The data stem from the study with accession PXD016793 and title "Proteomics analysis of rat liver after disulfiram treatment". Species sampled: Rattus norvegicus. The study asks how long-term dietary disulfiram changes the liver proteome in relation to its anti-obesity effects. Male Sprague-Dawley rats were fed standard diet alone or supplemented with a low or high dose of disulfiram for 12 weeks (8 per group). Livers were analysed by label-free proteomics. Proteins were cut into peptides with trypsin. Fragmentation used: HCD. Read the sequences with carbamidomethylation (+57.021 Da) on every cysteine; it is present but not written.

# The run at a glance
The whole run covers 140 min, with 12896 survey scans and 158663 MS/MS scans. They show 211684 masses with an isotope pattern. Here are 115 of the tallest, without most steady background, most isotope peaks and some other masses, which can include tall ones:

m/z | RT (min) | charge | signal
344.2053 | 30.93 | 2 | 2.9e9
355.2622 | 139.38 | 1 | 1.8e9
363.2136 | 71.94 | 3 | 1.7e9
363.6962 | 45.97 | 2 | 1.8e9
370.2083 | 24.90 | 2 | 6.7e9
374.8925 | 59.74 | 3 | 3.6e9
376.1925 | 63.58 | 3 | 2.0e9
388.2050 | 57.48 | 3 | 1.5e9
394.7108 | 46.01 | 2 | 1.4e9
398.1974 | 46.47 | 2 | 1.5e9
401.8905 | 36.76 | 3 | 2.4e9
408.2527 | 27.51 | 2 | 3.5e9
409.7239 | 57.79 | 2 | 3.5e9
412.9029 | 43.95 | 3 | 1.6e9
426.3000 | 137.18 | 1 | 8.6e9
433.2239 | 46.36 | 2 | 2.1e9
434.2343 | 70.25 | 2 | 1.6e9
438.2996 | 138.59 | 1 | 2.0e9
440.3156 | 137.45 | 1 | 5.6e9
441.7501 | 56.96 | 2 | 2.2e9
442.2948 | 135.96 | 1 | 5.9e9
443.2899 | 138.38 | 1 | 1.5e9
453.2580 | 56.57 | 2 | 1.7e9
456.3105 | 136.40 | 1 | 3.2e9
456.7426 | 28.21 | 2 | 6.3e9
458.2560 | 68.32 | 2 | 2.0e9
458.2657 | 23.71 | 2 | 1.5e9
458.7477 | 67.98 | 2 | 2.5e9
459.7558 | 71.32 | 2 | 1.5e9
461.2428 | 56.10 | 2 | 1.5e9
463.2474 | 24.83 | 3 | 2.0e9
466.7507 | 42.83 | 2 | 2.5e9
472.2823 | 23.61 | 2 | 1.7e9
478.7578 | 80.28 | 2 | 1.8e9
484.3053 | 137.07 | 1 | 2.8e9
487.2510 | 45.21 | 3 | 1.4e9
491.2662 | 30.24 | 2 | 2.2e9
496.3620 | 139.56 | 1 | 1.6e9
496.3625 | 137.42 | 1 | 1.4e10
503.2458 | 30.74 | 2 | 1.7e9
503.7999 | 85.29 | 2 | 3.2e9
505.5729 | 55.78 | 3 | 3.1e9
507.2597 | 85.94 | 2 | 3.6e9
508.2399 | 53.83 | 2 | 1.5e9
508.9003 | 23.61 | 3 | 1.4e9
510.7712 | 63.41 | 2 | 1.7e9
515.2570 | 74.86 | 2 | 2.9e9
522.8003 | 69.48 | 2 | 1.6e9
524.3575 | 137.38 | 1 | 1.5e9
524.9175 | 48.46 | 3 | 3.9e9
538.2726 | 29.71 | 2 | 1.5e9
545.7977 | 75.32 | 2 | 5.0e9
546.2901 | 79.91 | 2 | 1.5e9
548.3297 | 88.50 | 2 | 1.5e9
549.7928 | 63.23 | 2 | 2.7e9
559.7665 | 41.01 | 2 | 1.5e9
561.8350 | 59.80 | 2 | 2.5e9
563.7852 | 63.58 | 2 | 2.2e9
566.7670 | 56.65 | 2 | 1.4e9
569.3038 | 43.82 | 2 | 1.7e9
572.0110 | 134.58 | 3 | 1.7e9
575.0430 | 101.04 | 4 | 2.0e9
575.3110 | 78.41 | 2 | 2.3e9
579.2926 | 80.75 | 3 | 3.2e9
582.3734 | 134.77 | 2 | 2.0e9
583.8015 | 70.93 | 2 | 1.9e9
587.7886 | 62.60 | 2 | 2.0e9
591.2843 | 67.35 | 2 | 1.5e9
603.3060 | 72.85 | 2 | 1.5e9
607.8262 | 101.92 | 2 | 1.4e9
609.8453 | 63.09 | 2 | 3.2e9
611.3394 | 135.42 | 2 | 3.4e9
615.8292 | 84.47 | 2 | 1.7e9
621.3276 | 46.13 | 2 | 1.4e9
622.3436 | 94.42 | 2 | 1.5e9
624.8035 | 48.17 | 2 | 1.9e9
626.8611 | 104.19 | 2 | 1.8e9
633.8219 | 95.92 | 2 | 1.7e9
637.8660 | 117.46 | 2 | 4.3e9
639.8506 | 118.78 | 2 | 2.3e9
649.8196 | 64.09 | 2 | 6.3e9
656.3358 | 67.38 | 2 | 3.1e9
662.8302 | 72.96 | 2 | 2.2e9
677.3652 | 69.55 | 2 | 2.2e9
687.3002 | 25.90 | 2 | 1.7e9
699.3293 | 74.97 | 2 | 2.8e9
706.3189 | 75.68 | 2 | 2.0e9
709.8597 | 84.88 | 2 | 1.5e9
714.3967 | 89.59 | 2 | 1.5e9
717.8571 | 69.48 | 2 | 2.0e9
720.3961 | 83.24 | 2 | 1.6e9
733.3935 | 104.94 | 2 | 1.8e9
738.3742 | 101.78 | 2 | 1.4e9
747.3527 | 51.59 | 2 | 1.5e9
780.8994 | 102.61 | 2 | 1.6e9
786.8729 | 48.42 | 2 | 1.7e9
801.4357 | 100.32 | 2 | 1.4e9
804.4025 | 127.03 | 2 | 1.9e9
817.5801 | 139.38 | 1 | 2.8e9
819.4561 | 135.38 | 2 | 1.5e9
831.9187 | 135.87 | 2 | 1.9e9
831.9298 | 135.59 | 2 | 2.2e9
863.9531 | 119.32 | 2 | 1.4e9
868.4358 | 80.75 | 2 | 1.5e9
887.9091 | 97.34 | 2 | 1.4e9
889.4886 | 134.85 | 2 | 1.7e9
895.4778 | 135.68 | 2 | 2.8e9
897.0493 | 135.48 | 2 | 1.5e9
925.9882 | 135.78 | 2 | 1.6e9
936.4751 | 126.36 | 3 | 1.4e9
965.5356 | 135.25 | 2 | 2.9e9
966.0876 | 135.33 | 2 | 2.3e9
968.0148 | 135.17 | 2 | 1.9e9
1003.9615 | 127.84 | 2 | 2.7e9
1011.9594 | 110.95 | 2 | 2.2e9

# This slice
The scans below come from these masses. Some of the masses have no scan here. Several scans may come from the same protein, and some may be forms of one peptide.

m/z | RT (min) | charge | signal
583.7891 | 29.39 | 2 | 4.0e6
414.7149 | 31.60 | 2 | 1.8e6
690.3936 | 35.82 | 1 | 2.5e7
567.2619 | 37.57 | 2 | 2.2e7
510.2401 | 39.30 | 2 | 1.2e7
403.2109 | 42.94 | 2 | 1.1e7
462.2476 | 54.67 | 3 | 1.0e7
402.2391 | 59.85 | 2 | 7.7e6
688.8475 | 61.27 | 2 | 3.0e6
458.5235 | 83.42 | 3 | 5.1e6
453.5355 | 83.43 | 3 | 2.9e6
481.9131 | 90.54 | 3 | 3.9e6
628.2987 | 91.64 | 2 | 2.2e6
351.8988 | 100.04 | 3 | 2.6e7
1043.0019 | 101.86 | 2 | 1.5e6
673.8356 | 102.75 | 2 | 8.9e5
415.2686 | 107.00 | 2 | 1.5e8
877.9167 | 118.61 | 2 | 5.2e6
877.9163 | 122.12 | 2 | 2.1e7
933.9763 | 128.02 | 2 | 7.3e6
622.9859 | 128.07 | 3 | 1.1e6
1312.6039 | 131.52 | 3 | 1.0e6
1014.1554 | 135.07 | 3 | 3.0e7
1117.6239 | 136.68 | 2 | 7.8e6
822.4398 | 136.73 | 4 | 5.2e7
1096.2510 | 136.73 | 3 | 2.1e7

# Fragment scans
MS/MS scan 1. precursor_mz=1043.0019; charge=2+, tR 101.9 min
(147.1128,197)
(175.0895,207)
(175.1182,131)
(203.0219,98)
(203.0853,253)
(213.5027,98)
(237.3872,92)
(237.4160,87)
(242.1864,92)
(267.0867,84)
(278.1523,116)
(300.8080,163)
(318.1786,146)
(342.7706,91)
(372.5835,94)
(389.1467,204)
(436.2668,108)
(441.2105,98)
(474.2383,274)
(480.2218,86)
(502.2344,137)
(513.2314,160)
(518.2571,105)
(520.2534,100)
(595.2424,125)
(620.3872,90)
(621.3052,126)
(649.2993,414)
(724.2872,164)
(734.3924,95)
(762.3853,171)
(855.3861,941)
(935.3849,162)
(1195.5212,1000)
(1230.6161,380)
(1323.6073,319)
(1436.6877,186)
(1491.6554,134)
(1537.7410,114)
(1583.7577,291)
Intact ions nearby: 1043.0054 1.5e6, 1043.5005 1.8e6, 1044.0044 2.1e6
Peptide call: AMEGIFIKPGADPSTGHDEL (prob. 0.90)
From: Stromal cell-derived factor 2-like 1 (Sdf2l1, D4A9Y0)
Annotated peaks: 175.09 is a2, 203.09 is b2, 242.19 is internal IK, 318.18 is internal GIF, 389.15 is b4, 474.24 is a5, 480.22 is internal PSTGH, 502.23 is b5, 513.23 is y4, 595.24 is internal PSTGHD, 621.31 is a6, 649.30 is b6, 734.39 is a7, 762.39 is b7, 855.39 is y8, 1195.52 is y12, 1230.62 is b12, 1323.61 is y13, 1436.69 is y14, 1583.76 is y15

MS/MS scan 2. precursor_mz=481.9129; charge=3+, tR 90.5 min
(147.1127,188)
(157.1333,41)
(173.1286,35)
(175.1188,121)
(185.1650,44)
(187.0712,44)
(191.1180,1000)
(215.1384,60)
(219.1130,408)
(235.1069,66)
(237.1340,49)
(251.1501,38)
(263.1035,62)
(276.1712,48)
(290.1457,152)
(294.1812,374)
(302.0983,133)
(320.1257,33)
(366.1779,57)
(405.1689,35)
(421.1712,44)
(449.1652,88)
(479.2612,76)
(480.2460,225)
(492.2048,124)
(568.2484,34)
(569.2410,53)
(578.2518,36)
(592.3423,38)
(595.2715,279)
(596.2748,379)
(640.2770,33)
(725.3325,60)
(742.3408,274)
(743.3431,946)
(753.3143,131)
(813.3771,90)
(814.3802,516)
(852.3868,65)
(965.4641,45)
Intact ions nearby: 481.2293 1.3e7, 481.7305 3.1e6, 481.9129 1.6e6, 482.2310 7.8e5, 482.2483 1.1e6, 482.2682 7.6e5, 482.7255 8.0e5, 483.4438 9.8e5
Peptide call: LEVHLVGGFSDDR (prob. 0.90)
From: N-terminal asparagine amidase (Ntan1, Q5BK79)
Annotated peaks: 175.12 is y1, 215.14 is a2, 290.15 is y2, 405.17 is y3, 479.26 is b4, 492.20 is y4, 592.34 is b5, 753.31 is y7, 852.39 is y8, 965.46 is y9

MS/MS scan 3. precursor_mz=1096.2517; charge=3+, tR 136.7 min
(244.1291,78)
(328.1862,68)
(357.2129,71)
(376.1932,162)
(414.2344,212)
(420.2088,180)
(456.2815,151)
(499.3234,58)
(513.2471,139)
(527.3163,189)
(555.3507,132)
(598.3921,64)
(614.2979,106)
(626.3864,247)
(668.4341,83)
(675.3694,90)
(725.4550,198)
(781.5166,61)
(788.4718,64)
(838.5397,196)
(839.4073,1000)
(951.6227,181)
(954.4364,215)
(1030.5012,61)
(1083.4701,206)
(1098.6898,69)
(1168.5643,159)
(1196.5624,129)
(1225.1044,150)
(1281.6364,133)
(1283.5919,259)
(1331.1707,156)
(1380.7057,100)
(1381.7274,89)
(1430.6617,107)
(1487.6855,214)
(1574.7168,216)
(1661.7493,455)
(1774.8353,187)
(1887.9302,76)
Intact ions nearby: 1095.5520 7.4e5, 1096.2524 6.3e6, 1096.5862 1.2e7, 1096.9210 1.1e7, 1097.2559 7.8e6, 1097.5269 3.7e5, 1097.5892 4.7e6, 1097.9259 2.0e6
Peptide call: AVKDLVVLLFETALLSSGFSLEDPQTHSNR (prob. 0.99)
From: Heat shock protein HSP 90-beta (Hsp90ab1, P34058)
Annotated peaks: 244.13 is internal KD, 328.19 is internal DLV, 357.21 is internal KDL, 376.19 is y3, 414.23 is b4, 420.21 is y7 2+, 456.28 is internal VKDL, 499.32 is a5, 513.25 is y4, 527.32 is b5, 598.39 is a6, 614.30 is y5, 626.39 is b6, 725.46 is b7, 838.54 is b8, 839.41 is y7, 951.62 is b9, 954.44 is y8, 1030.50 is y19 2+, 1083.47 is y9, 1098.69 is b10, 1168.56 is y21 2+, 1196.56 is y10, 1225.10 is y22 2+, 1281.64 is y23 2+, 1283.59 is y11, 1331.17 is y24 2+, 1380.71 is y25 2+, 1430.66 is y12, 1487.69 is y13, 1574.72 is y14, 1661.75 is y15, 1774.84 is y16, 1887.93 is y17

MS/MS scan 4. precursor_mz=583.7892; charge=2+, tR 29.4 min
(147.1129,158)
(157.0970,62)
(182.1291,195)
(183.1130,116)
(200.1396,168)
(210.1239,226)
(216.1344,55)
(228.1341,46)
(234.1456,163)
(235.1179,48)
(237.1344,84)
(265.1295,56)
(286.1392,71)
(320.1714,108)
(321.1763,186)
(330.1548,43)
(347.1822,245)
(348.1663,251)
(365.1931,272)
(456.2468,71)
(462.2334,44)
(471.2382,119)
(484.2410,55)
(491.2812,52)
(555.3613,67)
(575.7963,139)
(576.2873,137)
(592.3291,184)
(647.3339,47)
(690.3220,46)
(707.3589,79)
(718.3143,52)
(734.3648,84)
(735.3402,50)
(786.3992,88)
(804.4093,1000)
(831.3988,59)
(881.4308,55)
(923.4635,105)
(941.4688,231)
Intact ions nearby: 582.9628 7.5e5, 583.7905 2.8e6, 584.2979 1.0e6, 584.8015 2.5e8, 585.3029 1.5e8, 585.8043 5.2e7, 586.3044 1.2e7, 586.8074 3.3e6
Peptide call: VGEFSGAN(deam)KEK (prob. 0.65); or something unlisted (prob. 0.35)
From: Thioredoxin (Txn, P11232), if the peptide is right
Annotated peaks: 147.11 is y1, 157.10 is b2, 286.14 is b3, 647.33 is y6, 734.36 is y7, 881.43 is y8

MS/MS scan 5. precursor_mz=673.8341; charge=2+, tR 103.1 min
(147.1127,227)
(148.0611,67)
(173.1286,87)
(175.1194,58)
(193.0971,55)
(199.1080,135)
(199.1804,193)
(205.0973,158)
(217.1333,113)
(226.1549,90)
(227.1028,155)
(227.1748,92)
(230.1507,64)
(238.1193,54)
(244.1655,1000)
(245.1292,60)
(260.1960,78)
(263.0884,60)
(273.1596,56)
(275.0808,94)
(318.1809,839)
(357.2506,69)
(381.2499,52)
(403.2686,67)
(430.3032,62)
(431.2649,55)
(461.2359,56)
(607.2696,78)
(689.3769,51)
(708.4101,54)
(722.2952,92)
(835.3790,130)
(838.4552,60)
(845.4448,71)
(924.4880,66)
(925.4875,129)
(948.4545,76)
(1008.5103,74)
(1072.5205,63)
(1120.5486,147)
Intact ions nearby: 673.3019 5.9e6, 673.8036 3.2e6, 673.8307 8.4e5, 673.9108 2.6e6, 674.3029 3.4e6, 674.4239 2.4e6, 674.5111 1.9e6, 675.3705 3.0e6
Peptide call: (+26)-EAFQEALAAAGDK (prob. 0.40); or something unlisted (prob. 0.60)
From: Thioredoxin (Txn, P11232), if the peptide is right
Annotated peaks: 147.11 is y1, 199.11 is a2, 227.10 is b2, 461.24 is y5, 845.44 is y9

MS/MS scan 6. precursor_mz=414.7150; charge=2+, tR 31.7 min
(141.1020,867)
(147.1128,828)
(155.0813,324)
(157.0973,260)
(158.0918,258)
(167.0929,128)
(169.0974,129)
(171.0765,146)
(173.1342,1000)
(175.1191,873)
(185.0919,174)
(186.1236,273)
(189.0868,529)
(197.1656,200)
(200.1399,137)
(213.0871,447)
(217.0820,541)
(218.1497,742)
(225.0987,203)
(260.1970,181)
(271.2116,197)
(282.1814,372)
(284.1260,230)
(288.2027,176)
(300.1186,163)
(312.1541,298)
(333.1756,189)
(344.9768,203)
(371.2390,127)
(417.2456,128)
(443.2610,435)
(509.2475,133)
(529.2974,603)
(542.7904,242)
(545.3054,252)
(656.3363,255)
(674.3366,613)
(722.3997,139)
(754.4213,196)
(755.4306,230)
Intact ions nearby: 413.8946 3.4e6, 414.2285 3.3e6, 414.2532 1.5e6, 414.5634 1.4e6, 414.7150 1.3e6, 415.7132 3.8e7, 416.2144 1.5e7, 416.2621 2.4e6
Peptide call: GPEEQLR (prob. 0.85); or something unlisted (prob. 0.15)
From: N-terminal asparagine amidase (Ntan1, Q5BK79)
Annotated peaks: 155.08 is b2, 158.09 is y1-NH3, 175.12 is y1, 284.13 is b3, 288.20 is y2, 545.31 is y4, 656.34 is y5-H2O

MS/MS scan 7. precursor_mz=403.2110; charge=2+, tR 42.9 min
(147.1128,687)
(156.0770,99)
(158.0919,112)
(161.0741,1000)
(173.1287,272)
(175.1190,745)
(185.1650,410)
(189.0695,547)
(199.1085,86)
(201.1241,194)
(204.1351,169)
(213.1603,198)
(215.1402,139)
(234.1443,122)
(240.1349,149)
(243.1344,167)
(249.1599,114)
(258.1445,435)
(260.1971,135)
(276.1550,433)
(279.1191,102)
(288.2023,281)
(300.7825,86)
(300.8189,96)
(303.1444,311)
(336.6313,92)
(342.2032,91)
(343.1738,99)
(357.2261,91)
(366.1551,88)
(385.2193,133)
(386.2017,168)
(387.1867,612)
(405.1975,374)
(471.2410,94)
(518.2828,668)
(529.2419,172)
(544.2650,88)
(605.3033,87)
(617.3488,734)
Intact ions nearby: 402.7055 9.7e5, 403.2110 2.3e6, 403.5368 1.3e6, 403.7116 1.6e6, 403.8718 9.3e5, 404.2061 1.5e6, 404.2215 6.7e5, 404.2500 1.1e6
Peptide call: GMVIEEK (prob. 0.99)
From: Phosphopantothenate--cysteine ligase (Ppcs, D4A6X7)
Annotated peaks: 147.11 is y1, 161.07 is a2, 185.17 is internal VI-CO, 189.07 is b2, 213.16 is internal VI, 215.14 is internal IE-CO, 243.13 is internal IE, 258.14 is y2-H2O, 276.16 is y2, 342.20 is internal VIE, 387.19 is y3-H2O, 405.20 is y3, 471.24 is internal VIEE, 518.28 is y4, 617.35 is y5

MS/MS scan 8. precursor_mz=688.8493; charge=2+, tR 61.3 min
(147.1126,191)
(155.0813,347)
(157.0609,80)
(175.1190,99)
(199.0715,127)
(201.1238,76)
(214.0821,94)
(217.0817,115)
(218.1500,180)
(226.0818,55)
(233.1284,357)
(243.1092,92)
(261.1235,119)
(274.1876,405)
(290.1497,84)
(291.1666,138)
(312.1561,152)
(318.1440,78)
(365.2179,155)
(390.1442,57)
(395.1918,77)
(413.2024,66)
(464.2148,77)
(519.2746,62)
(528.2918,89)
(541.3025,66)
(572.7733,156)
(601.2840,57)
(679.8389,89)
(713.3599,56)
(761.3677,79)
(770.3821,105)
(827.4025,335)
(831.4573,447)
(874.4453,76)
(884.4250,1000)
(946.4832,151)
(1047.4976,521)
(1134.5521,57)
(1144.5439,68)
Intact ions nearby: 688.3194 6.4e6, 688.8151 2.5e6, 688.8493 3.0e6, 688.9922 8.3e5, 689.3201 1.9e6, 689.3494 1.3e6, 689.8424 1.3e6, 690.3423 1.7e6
Peptide call: ESLTDPSKLDSGK (prob. 0.99)
From: Heat shock protein HSP 90-beta (Hsp90ab1, P34058) (or a close relative)
Annotated peaks: 147.11 is y1, 199.07 is b2-H2O, 217.08 is b2, 291.17 is y3, 312.16 is b3-H2O, 413.20 is b4-H2O, 519.27 is y5, 679.84 is p-H2O 2+, 831.46 is y8, 946.48 is y9

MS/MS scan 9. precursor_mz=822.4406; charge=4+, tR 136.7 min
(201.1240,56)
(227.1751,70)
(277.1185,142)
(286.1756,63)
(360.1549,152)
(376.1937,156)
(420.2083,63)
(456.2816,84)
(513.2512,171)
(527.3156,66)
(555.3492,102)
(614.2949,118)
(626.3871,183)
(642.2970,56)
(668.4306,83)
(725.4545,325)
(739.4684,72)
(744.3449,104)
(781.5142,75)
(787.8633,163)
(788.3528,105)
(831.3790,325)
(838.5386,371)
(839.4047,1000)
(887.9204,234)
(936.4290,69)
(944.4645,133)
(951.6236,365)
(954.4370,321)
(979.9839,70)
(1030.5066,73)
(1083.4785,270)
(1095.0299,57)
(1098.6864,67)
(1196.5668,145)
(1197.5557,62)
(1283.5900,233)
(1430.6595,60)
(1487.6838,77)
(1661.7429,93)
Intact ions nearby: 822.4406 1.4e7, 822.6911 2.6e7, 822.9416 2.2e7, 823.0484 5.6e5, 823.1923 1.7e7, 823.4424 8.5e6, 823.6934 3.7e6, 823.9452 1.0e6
The same neutral mass as scan 3, in a different charge state and at about the same time. Recurring here: that scan's y8, y9, y10, y11, y12, y13, y15 and y19 2+.
Peptide call: AVKDLVVLLFETALLSSGFSLEDPQTHSNR (prob. 0.99)
From: Heat shock protein HSP 90-beta (Hsp90ab1, P34058)
Annotated peaks: 201.12 is internal LS, 227.18 is internal LL, 277.12 is internal FE, 286.18 is internal TAL, 376.19 is y3, 420.21 is y7 2+, 456.28 is internal VKDL, 513.25 is y4, 527.32 is b5, 614.29 is y5, 626.39 is b6, 642.30 is y11 2+, 725.45 is b7, 744.34 is y13 2+, 787.86 is y14 2+, 831.38 is y15 2+, 838.54 is b8, 839.40 is y7, 887.92 is y16 2+, 936.43 is y8-H2O, 944.46 is y17 2+, 951.62 is b9, 954.44 is y8, 979.98 is y18 2+, 1030.51 is y19 2+, 1083.48 is y9, 1095.03 is y20 2+, 1098.69 is b10, 1196.57 is y10, 1283.59 is y11, 1430.66 is y12, 1487.68 is y13, 1661.74 is y15

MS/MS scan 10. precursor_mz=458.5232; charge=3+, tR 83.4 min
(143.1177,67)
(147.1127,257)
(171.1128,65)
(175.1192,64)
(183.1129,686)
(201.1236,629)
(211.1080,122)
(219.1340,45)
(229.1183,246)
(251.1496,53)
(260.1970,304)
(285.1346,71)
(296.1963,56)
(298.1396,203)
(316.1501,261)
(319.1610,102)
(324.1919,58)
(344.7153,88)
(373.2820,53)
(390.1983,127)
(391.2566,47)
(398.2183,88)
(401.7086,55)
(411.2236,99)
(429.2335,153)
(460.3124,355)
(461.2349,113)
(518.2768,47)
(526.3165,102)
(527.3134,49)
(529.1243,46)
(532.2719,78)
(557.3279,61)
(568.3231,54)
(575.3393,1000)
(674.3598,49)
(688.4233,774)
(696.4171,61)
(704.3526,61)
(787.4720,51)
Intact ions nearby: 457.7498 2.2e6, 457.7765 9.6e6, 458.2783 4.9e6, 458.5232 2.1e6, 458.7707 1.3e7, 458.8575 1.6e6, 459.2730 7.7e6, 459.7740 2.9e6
Peptide call: EAFQEALAAAGDK plus an iron(III) ion in place of three protons (+52.911 Da), site not determined (prob. 0.40); or something unlisted (prob. 0.60)
From: Thioredoxin (Txn, P11232), if the peptide is right
Annotated peaks: 147.11 is y1, 319.16 is y3, 390.20 is y4, 461.23 is y5, 529.12 is b4, 532.27 is y6

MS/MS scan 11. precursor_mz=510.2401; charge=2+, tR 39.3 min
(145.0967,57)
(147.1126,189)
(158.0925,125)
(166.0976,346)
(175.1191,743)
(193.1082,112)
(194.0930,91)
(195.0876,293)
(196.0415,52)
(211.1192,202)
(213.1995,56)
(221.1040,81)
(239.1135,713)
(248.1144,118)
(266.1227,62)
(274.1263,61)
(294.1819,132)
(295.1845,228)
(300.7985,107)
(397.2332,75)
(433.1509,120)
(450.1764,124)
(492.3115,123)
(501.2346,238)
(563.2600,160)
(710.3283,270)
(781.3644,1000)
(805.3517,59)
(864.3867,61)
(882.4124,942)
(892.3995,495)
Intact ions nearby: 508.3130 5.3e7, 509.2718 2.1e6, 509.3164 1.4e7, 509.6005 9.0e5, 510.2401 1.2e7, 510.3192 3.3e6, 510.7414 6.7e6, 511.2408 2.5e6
Peptide call: HTAFICDR (prob. 0.99)
From: Phosphopantothenate--cysteine ligase (Ppcs, D4A6X7)
Annotated peaks: 158.09 is y1-NH3, 175.12 is y1, 211.12 is a2, 221.10 is b2-H2O, 239.11 is b2, 433.15 is y3-NH3, 450.18 is y3, 501.23 is p-H2O 2+, 563.26 is y4, 710.33 is y5, 781.36 is y6, 882.41 is y7

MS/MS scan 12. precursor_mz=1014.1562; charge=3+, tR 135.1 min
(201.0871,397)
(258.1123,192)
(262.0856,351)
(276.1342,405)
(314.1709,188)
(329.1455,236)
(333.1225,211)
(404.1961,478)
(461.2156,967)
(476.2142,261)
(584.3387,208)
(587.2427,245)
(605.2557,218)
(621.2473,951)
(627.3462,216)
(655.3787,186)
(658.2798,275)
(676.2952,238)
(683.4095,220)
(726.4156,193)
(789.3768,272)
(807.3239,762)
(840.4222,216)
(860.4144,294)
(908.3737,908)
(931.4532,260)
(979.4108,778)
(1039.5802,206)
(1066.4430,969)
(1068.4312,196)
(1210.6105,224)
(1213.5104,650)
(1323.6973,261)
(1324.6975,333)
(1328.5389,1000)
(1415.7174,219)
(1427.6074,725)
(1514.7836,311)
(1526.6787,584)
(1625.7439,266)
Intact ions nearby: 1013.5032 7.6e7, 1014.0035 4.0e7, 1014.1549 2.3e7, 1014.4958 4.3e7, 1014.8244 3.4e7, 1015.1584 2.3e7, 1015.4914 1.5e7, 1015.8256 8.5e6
Peptide call: EAFQEALAAAGDKLVVVDFSATWCGPCK (prob. 0.98)
From: Thioredoxin (Txn, P11232)
Annotated peaks: 201.09 is b2, 276.13 is internal FQ, 314.17 is internal EAL, 329.15 is internal QEA, 404.20 is y3, 461.22 is y4, 476.21 is b4, 587.24 is b5-H2O, 605.26 is b5, 621.25 is y5, 658.28 is b6-H2O, 676.30 is b6, 789.38 is b7, 807.32 is y6, 860.41 is b8, 908.37 is y7, 931.45 is b9, 979.41 is y8, 1066.44 is y9, 1210.61 is b23 2+, 1213.51 is y10, 1328.54 is y11, 1415.72 is b14, 1427.61 is y12, 1514.78 is b15, 1526.68 is y13, 1625.74 is y14

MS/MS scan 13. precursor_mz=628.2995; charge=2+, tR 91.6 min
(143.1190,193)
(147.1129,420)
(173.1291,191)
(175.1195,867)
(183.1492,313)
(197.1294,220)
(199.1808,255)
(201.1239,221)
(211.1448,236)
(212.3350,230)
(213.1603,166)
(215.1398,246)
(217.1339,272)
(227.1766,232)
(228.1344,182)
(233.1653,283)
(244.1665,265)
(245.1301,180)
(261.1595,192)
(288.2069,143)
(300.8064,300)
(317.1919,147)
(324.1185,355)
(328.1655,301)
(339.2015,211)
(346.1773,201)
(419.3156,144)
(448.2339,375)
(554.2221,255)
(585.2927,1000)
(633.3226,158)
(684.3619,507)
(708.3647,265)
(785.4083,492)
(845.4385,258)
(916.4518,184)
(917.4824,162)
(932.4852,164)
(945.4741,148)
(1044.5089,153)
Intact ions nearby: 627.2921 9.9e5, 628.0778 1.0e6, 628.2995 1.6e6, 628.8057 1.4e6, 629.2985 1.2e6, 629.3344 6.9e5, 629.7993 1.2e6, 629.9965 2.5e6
Peptide call: (pyro)-QDPFTVHMAAR (prob. 0.98)
From: V-type proton ATPase subunit H (Atp6v1h, A0A8I6ACJ2)
Annotated peaks: 175.12 is y1, 317.19 is y3, 324.12 is b3, 328.17 is internal PFT-H2O, 346.18 is internal PFT, 448.23 is y4, 554.22 is b5-H2O, 585.29 is y5, 684.36 is y6, 785.41 is y7, 932.49 is y8

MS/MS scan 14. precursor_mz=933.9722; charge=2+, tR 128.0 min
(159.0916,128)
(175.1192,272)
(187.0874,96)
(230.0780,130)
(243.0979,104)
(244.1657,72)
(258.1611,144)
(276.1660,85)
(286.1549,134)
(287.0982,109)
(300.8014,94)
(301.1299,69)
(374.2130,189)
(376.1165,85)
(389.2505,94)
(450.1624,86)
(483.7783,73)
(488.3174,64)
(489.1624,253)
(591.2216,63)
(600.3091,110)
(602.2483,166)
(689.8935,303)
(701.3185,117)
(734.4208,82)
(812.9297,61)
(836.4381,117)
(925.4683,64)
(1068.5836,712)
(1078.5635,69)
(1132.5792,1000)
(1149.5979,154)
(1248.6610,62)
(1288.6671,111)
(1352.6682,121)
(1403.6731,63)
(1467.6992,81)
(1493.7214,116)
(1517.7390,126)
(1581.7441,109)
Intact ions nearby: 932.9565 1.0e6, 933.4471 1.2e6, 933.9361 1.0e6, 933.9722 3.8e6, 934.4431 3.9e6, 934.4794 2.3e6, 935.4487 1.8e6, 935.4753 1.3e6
Peptide call: (ac)-AEMDLVAELPRPEGAAR (prob. 0.99)
From: Phosphopantothenate--cysteine ligase (Ppcs, D4A6X7)
Annotated peaks: 175.12 is y1, 243.10 is b2, 374.21 is y4, 376.12 is internal EMD, 483.78 is y9 2+, 489.16 is b4, 600.31 is y6, 602.25 is b5, 689.89 is y13 2+, 701.32 is b6, 812.93 is y15 2+, 836.44 is y8-NH3, 925.47 is p-NH3 2+, 1078.56 is y10-NH3, 1149.60 is y11-NH3, 1248.66 is y12-NH3, 1493.72 is b13
Looks chimeric with: VWNDGYPWDM(ox)VVITR, charge 2, m/z 933.95; its peaks: 276.17 is y2, 286.15 is b2, 389.25 is y3, 488.32 is y4, 734.42 is y6, 1132.58 is y9, 1352.67 is y11, 1467.70 is y12, 1581.74 is y13

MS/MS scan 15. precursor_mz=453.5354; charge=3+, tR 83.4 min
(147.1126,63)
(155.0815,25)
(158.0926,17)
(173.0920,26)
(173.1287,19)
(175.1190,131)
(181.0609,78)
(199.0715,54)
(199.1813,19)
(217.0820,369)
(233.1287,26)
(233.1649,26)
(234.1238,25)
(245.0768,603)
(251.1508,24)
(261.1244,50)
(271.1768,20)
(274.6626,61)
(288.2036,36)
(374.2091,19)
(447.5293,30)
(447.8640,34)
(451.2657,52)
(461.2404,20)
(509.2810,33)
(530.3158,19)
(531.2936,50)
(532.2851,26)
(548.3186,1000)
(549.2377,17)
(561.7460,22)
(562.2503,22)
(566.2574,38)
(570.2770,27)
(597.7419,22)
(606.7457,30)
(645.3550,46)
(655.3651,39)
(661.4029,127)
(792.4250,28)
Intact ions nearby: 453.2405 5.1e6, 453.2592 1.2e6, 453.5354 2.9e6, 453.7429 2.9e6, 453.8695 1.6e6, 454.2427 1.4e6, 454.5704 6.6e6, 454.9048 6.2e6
Peptide call: unknown

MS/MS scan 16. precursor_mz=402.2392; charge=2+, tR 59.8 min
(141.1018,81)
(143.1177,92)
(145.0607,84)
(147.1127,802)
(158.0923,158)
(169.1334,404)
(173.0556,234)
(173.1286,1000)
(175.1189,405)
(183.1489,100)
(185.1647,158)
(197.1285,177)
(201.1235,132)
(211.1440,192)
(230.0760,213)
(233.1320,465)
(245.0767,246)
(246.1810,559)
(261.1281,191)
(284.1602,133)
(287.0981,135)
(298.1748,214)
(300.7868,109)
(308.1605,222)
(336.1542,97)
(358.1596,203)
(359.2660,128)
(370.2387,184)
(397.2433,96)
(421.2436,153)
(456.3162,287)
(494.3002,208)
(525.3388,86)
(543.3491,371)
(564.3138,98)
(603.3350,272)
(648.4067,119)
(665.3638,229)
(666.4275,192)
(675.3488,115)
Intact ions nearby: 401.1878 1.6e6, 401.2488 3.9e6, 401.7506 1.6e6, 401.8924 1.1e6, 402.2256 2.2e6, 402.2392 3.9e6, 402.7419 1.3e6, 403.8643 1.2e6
Peptide call: M(ox)LSPLVK (prob. 0.99)
From: Phosphopantothenate--cysteine ligase (Ppcs, D4A6X7)
Annotated peaks: 147.11 is y1, 197.13 is b2-CH4SO, 233.13 is a2, 246.18 is y2, 261.13 is b2, 284.16 is b3-CH4SO, 298.17 is internal LSP, 359.27 is y3, 370.24 is p-CH4SO 2+, 397.24 is internal SPLV, 456.32 is y4, 494.30 is b5-CH4SO, 525.34 is y5-H2O, 543.35 is y5

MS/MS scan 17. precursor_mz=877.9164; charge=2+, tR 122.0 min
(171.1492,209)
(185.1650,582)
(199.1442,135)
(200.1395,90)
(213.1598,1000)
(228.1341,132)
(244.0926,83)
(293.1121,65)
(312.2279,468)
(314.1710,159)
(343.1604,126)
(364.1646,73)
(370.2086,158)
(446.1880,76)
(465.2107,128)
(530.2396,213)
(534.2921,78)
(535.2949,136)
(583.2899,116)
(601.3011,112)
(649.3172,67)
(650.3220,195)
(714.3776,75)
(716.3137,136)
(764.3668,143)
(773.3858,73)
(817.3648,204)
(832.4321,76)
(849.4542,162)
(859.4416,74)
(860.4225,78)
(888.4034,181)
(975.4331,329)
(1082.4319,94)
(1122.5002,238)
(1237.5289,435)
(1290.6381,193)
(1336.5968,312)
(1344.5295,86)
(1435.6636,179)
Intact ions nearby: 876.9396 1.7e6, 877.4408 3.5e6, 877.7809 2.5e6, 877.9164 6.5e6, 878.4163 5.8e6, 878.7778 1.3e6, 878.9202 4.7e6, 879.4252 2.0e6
Peptide call: LVVVDFSATW(ox)CGPCK (prob. 0.25); or LVVVDFSATWCGP(ox)CK (prob. 0.10); or something unlisted (prob. 0.65)
These differ only in where the modification sits.
From: Thioredoxin (Txn, P11232), if the peptide is right
Annotated peaks (best match): 185.17 is a2, 213.16 is b2, 312.23 is b3, 314.17 is internal VVD, 1082.43 is y9, 1344.53 is y11

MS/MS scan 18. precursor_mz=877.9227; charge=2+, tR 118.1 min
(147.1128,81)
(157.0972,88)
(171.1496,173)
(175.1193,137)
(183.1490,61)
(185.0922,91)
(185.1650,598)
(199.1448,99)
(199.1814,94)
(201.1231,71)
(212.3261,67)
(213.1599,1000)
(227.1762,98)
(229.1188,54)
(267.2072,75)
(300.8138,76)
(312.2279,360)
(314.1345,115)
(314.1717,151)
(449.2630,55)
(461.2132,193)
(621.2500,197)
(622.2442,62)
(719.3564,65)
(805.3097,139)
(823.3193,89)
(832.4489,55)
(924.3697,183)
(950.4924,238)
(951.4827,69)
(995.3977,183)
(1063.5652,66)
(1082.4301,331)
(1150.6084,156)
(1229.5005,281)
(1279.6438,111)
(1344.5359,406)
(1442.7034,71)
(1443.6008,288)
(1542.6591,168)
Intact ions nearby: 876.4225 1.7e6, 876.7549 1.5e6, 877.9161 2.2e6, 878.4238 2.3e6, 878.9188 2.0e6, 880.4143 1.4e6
Peptide call: LVVVDFSATW(ox)CGPCK (prob. 0.90)
From: Thioredoxin (Txn, P11232)
Annotated peaks: 147.11 is y1, 171.15 is internal VV-CO, 185.17 is a2, 199.14 is internal VV, 213.16 is b2, 312.23 is b3, 314.17 is internal VVD, 461.21 is y4, 621.25 is y5, 823.32 is y6, 924.37 is y7, 995.40 is y8, 1082.43 is y9, 1229.50 is y10, 1344.54 is y11, 1443.60 is y12, 1542.66 is y13

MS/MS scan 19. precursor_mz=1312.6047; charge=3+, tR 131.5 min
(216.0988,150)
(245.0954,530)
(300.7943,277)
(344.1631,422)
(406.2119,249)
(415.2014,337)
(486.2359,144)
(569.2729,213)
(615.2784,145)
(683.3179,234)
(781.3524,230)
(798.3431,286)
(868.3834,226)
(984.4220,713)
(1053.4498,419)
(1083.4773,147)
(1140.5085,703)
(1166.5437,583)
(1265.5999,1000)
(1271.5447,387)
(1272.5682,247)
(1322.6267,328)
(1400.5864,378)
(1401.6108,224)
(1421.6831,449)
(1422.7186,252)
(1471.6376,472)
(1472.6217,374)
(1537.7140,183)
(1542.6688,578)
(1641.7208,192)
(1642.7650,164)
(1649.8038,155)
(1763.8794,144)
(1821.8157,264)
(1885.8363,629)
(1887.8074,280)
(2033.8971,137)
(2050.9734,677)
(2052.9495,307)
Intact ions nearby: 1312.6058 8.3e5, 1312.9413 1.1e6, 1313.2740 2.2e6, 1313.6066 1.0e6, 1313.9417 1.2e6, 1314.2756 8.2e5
Peptide call: VQAEHSESGQLVGVDLNTGEPM(ox)VAAEMGVWDNYCVK (prob. 0.99)
From: T-complex protein 1 subunit zeta (Cct6a, F7ELS2)
Annotated peaks: 216.10 is internal NT, 245.10 is internal PM(ox), 344.16 is internal PM(ox)V, 406.21 is y3, 415.20 is internal PM(ox)VA, 486.24 is internal PM(ox)VAA, 569.27 is y4, 615.28 is internal PM(ox)VAAE, 683.32 is y5, 781.35 is b7, 798.34 is y6, 868.38 is b8, 984.42 is y7, 1053.45 is b10, 1083.48 is y8, 1140.51 is y9, 1166.54 is b11, 1265.60 is b12, 1271.54 is y10, 1322.63 is b13, 1400.59 is y11, 1421.68 is b14, 1471.64 is y12, 1542.67 is y13, 1641.72 is y14, 1642.77 is y30 2+, 1649.80 is b16, 1763.88 is b17, 1821.82 is y16-CH4SO, 1885.84 is y16, 2050.97 is b20

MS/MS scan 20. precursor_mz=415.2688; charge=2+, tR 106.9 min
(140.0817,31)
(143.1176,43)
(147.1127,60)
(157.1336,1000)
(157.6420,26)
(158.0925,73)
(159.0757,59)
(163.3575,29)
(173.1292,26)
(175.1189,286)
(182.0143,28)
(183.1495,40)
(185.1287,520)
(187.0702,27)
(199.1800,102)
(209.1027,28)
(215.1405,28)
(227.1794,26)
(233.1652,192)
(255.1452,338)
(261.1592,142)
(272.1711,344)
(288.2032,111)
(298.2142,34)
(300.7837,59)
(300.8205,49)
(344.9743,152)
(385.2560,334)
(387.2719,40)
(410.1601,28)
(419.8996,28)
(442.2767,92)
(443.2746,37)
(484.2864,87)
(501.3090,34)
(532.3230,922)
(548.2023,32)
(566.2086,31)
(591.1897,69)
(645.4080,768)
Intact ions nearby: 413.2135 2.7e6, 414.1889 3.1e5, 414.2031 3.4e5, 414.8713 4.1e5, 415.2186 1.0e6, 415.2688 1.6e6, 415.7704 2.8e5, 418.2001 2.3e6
Peptide call: ALLFIPR (prob. 0.75); or something unlisted (prob. 0.25)
From: Heat shock protein HSP 90-beta (Hsp90ab1, P34058), if the peptide is right
Annotated peaks: 157.13 is a2, 158.09 is y1-NH3, 175.12 is y1, 185.13 is b2, 233.17 is internal LF-CO, 255.15 is y2-NH3, 261.16 is internal LF, 272.17 is y2, 298.21 is b3, 385.26 is y3, 532.32 is y4, 645.41 is y5

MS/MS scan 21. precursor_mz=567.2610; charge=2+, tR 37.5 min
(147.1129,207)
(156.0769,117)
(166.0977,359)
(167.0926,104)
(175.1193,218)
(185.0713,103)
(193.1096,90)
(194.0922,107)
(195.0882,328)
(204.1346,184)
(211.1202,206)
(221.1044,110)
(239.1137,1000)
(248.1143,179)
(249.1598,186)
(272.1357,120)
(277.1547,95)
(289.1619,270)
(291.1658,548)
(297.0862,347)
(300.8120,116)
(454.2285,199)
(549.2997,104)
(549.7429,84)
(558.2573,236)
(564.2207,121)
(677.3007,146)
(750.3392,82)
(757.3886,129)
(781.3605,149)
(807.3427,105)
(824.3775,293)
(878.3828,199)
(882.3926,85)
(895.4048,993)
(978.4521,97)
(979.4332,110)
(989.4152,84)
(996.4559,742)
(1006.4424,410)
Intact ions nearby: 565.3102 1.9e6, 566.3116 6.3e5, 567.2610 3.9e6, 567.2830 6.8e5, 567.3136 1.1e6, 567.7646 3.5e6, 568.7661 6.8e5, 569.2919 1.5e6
Relative to scan 11, this peptide measures about 114.04 Da heavier. The peaks in common include scan 11's b2. Shifted by that mass: scan 11's y1 to 289.16 (y2 here), y3 to 564.22 (y4 here), y4 to 677.30 (y5 here), y5 to 824.38 (y6 here), y6 to 895.40 (y7 here).
Peptide call: HTAFICDRN (prob. 0.99)
From: Phosphopantothenate--cysteine ligase (Ppcs, D4A6X7)
Annotated peaks: 211.12 is a2, 221.10 is b2-H2O, 239.11 is b2, 272.14 is y2-NH3, 289.16 is y2, 558.26 is p-H2O 2+, 564.22 is y4, 677.30 is y5, 807.34 is y6-NH3, 824.38 is y6, 878.38 is y7-NH3, 895.40 is y7, 978.45 is y8-H2O, 979.43 is y8-NH3, 996.46 is y8

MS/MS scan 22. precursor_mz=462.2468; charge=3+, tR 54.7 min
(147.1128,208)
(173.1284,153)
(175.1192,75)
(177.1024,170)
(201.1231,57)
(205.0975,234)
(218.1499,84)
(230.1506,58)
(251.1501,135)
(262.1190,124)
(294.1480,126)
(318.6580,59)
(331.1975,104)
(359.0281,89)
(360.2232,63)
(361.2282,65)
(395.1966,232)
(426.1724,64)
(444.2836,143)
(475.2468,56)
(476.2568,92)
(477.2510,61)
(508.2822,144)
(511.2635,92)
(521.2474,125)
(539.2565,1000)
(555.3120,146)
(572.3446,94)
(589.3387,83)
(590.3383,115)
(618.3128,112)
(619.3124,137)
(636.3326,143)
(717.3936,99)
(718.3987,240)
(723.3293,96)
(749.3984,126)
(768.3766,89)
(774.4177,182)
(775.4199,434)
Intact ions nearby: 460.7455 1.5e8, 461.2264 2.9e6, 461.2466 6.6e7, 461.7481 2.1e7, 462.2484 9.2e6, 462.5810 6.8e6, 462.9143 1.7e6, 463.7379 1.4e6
Peptide call: IHSSGGPLQITM(ox)K (prob. 0.99)
From: Phosphopantothenate--cysteine ligase (Ppcs, D4A6X7)
Annotated peaks: 147.11 is y1, 230.15 is y2-CH4SO, 251.15 is b2, 294.15 is y2, 318.66 is b7 2+, 331.20 is y3-CH4SO, 395.20 is y3, 444.28 is y4-CH4SO, 508.28 is y4, 511.26 is a6, 521.25 is b6-H2O, 539.26 is b6, 619.31 is y5-NH3, 636.33 is y5, 749.40 is b8

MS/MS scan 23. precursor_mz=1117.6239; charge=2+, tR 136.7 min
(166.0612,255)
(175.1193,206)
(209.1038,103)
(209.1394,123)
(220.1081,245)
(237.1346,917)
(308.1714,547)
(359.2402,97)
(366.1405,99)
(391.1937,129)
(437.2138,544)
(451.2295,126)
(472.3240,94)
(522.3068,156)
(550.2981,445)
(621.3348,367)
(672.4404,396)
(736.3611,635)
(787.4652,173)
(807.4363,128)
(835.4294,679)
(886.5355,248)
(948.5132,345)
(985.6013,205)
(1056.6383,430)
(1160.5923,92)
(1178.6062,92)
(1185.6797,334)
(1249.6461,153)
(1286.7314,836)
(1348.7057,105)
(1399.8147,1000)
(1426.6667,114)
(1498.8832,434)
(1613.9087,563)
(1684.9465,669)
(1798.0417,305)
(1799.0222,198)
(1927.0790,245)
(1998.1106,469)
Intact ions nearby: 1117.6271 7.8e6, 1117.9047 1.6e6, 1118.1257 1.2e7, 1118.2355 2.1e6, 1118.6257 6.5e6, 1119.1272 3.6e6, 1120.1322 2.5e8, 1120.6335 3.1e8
Peptide call: VHAELADVLTEAVVDSILAIR (prob. 0.99)
From: T-complex protein 1 subunit zeta (Cct6a, F7ELS2)
Annotated peaks: 175.12 is y1, 209.10 is internal HA, 209.14 is a2, 237.13 is b2, 308.17 is b3, 359.24 is y3, 437.21 is b4, 451.23 is internal HAEL, 472.32 is y4, 522.31 is a5, 550.30 is b5, 621.33 is b6, 672.44 is y6, 736.36 is b7, 787.47 is y7, 807.44 is a8, 835.43 is b8, 886.54 is y8, 948.51 is b9, 985.60 is y9, 1056.64 is y10, 1160.59 is b11-H2O, 1178.61 is b11, 1185.68 is y11, 1249.65 is b12, 1286.73 is y12, 1348.71 is b13, 1399.81 is y13, 1498.88 is y14, 1613.91 is y15, 1684.95 is y16, 1798.04 is y17, 1927.08 is y18, 1998.11 is y19

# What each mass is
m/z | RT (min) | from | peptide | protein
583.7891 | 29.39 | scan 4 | VGEFSGAN(deam)KEK (uncertain) | Txn, if the peptide is right
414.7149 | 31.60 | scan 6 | GPEEQLR | Ntan1
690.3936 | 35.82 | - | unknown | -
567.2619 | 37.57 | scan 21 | HTAFICDRN | Ppcs
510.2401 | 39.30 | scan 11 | HTAFICDR | Ppcs
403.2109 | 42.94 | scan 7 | GMVIEEK | Ppcs
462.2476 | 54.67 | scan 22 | IHSSGGPLQITM(ox)K | Ppcs
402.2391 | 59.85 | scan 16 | M(ox)LSPLVK | Ppcs
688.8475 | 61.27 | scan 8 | ESLTDPSKLDSGK | Hsp90ab1 (or a close relative)
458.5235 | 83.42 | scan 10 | EAFQEALAAAGDK and an iron(III) ion in place of three protons (+52.911 Da), position not fixed by the fragments (only a guess) | Txn, if the peptide is right
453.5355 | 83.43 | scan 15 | unknown | -
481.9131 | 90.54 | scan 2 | LEVHLVGGFSDDR | Ntan1
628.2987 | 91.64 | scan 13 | (pyro)-QDPFTVHMAAR | Atp6v1h
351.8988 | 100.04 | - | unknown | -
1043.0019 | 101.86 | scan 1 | AMEGIFIKPGADPSTGHDEL | Sdf2l1
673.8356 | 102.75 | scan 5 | (+26)-EAFQEALAAAGDK (only a guess) | Txn, if the peptide is right
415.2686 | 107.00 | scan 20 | ALLFIPR (uncertain) | Hsp90ab1, if the peptide is right
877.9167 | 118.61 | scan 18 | LVVVDFSATW(ox)CGPCK | Txn
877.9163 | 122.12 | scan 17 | LVVVDFSATW(ox)CGPCK (only a guess) | Txn, if the peptide is right
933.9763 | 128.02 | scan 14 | (ac)-AEMDLVAELPRPEGAAR | Ppcs
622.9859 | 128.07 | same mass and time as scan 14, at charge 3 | (ac)-AEMDLVAELPRPEGAAR | Ppcs
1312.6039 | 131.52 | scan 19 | VQAEHSESGQLVGVDLNTGEPM(ox)VAAEMGVWDNYCVK | Cct6a
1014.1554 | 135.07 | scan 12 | EAFQEALAAAGDKLVVVDFSATWCGPCK | Txn
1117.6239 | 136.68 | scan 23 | VHAELADVLTEAVVDSILAIR | Cct6a
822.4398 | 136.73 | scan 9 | AVKDLVVLLFETALLSSGFSLEDPQTHSNR | Hsp90ab1
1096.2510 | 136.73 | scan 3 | AVKDLVVLLFETALLSSGFSLEDPQTHSNR | Hsp90ab1

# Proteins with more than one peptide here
- Scans 2 and 6: 2 peptides of N-terminal asparagine amidase (Ntan1, Q5BK79). These scans cover residues 121-133 and 198-204 of its 309 residues.
- Scans 3, 8 and 9: 2 peptides of Heat shock protein HSP 90-beta (Hsp90ab1, P34058). These scans cover residues 57-69 and 650-679 of its 724 residues. 1 of the peptides could also come from a close relative. Scan 20 may belong here too.
- Scans 7, 11, 14, 16, 21 and 22: 6 peptides of Phosphopantothenate--cysteine ligase (Ppcs, D4A6X7). These scans cover residues 2-18, 196-208, 213-219, 288-294 and 303-311 of its 311 residues.
- Scans 12 and 18: 2 peptides of Thioredoxin (Txn, P11232). These scans cover residues 9-36 of its 105 residues. Scans 4, 5, 10 and 17 may belong here too.
- Scans 19 and 23: 2 peptides of T-complex protein 1 subunit zeta (Cct6a, F7ELS2). These scans cover residues 160-180 and 498-533 of its 563 residues.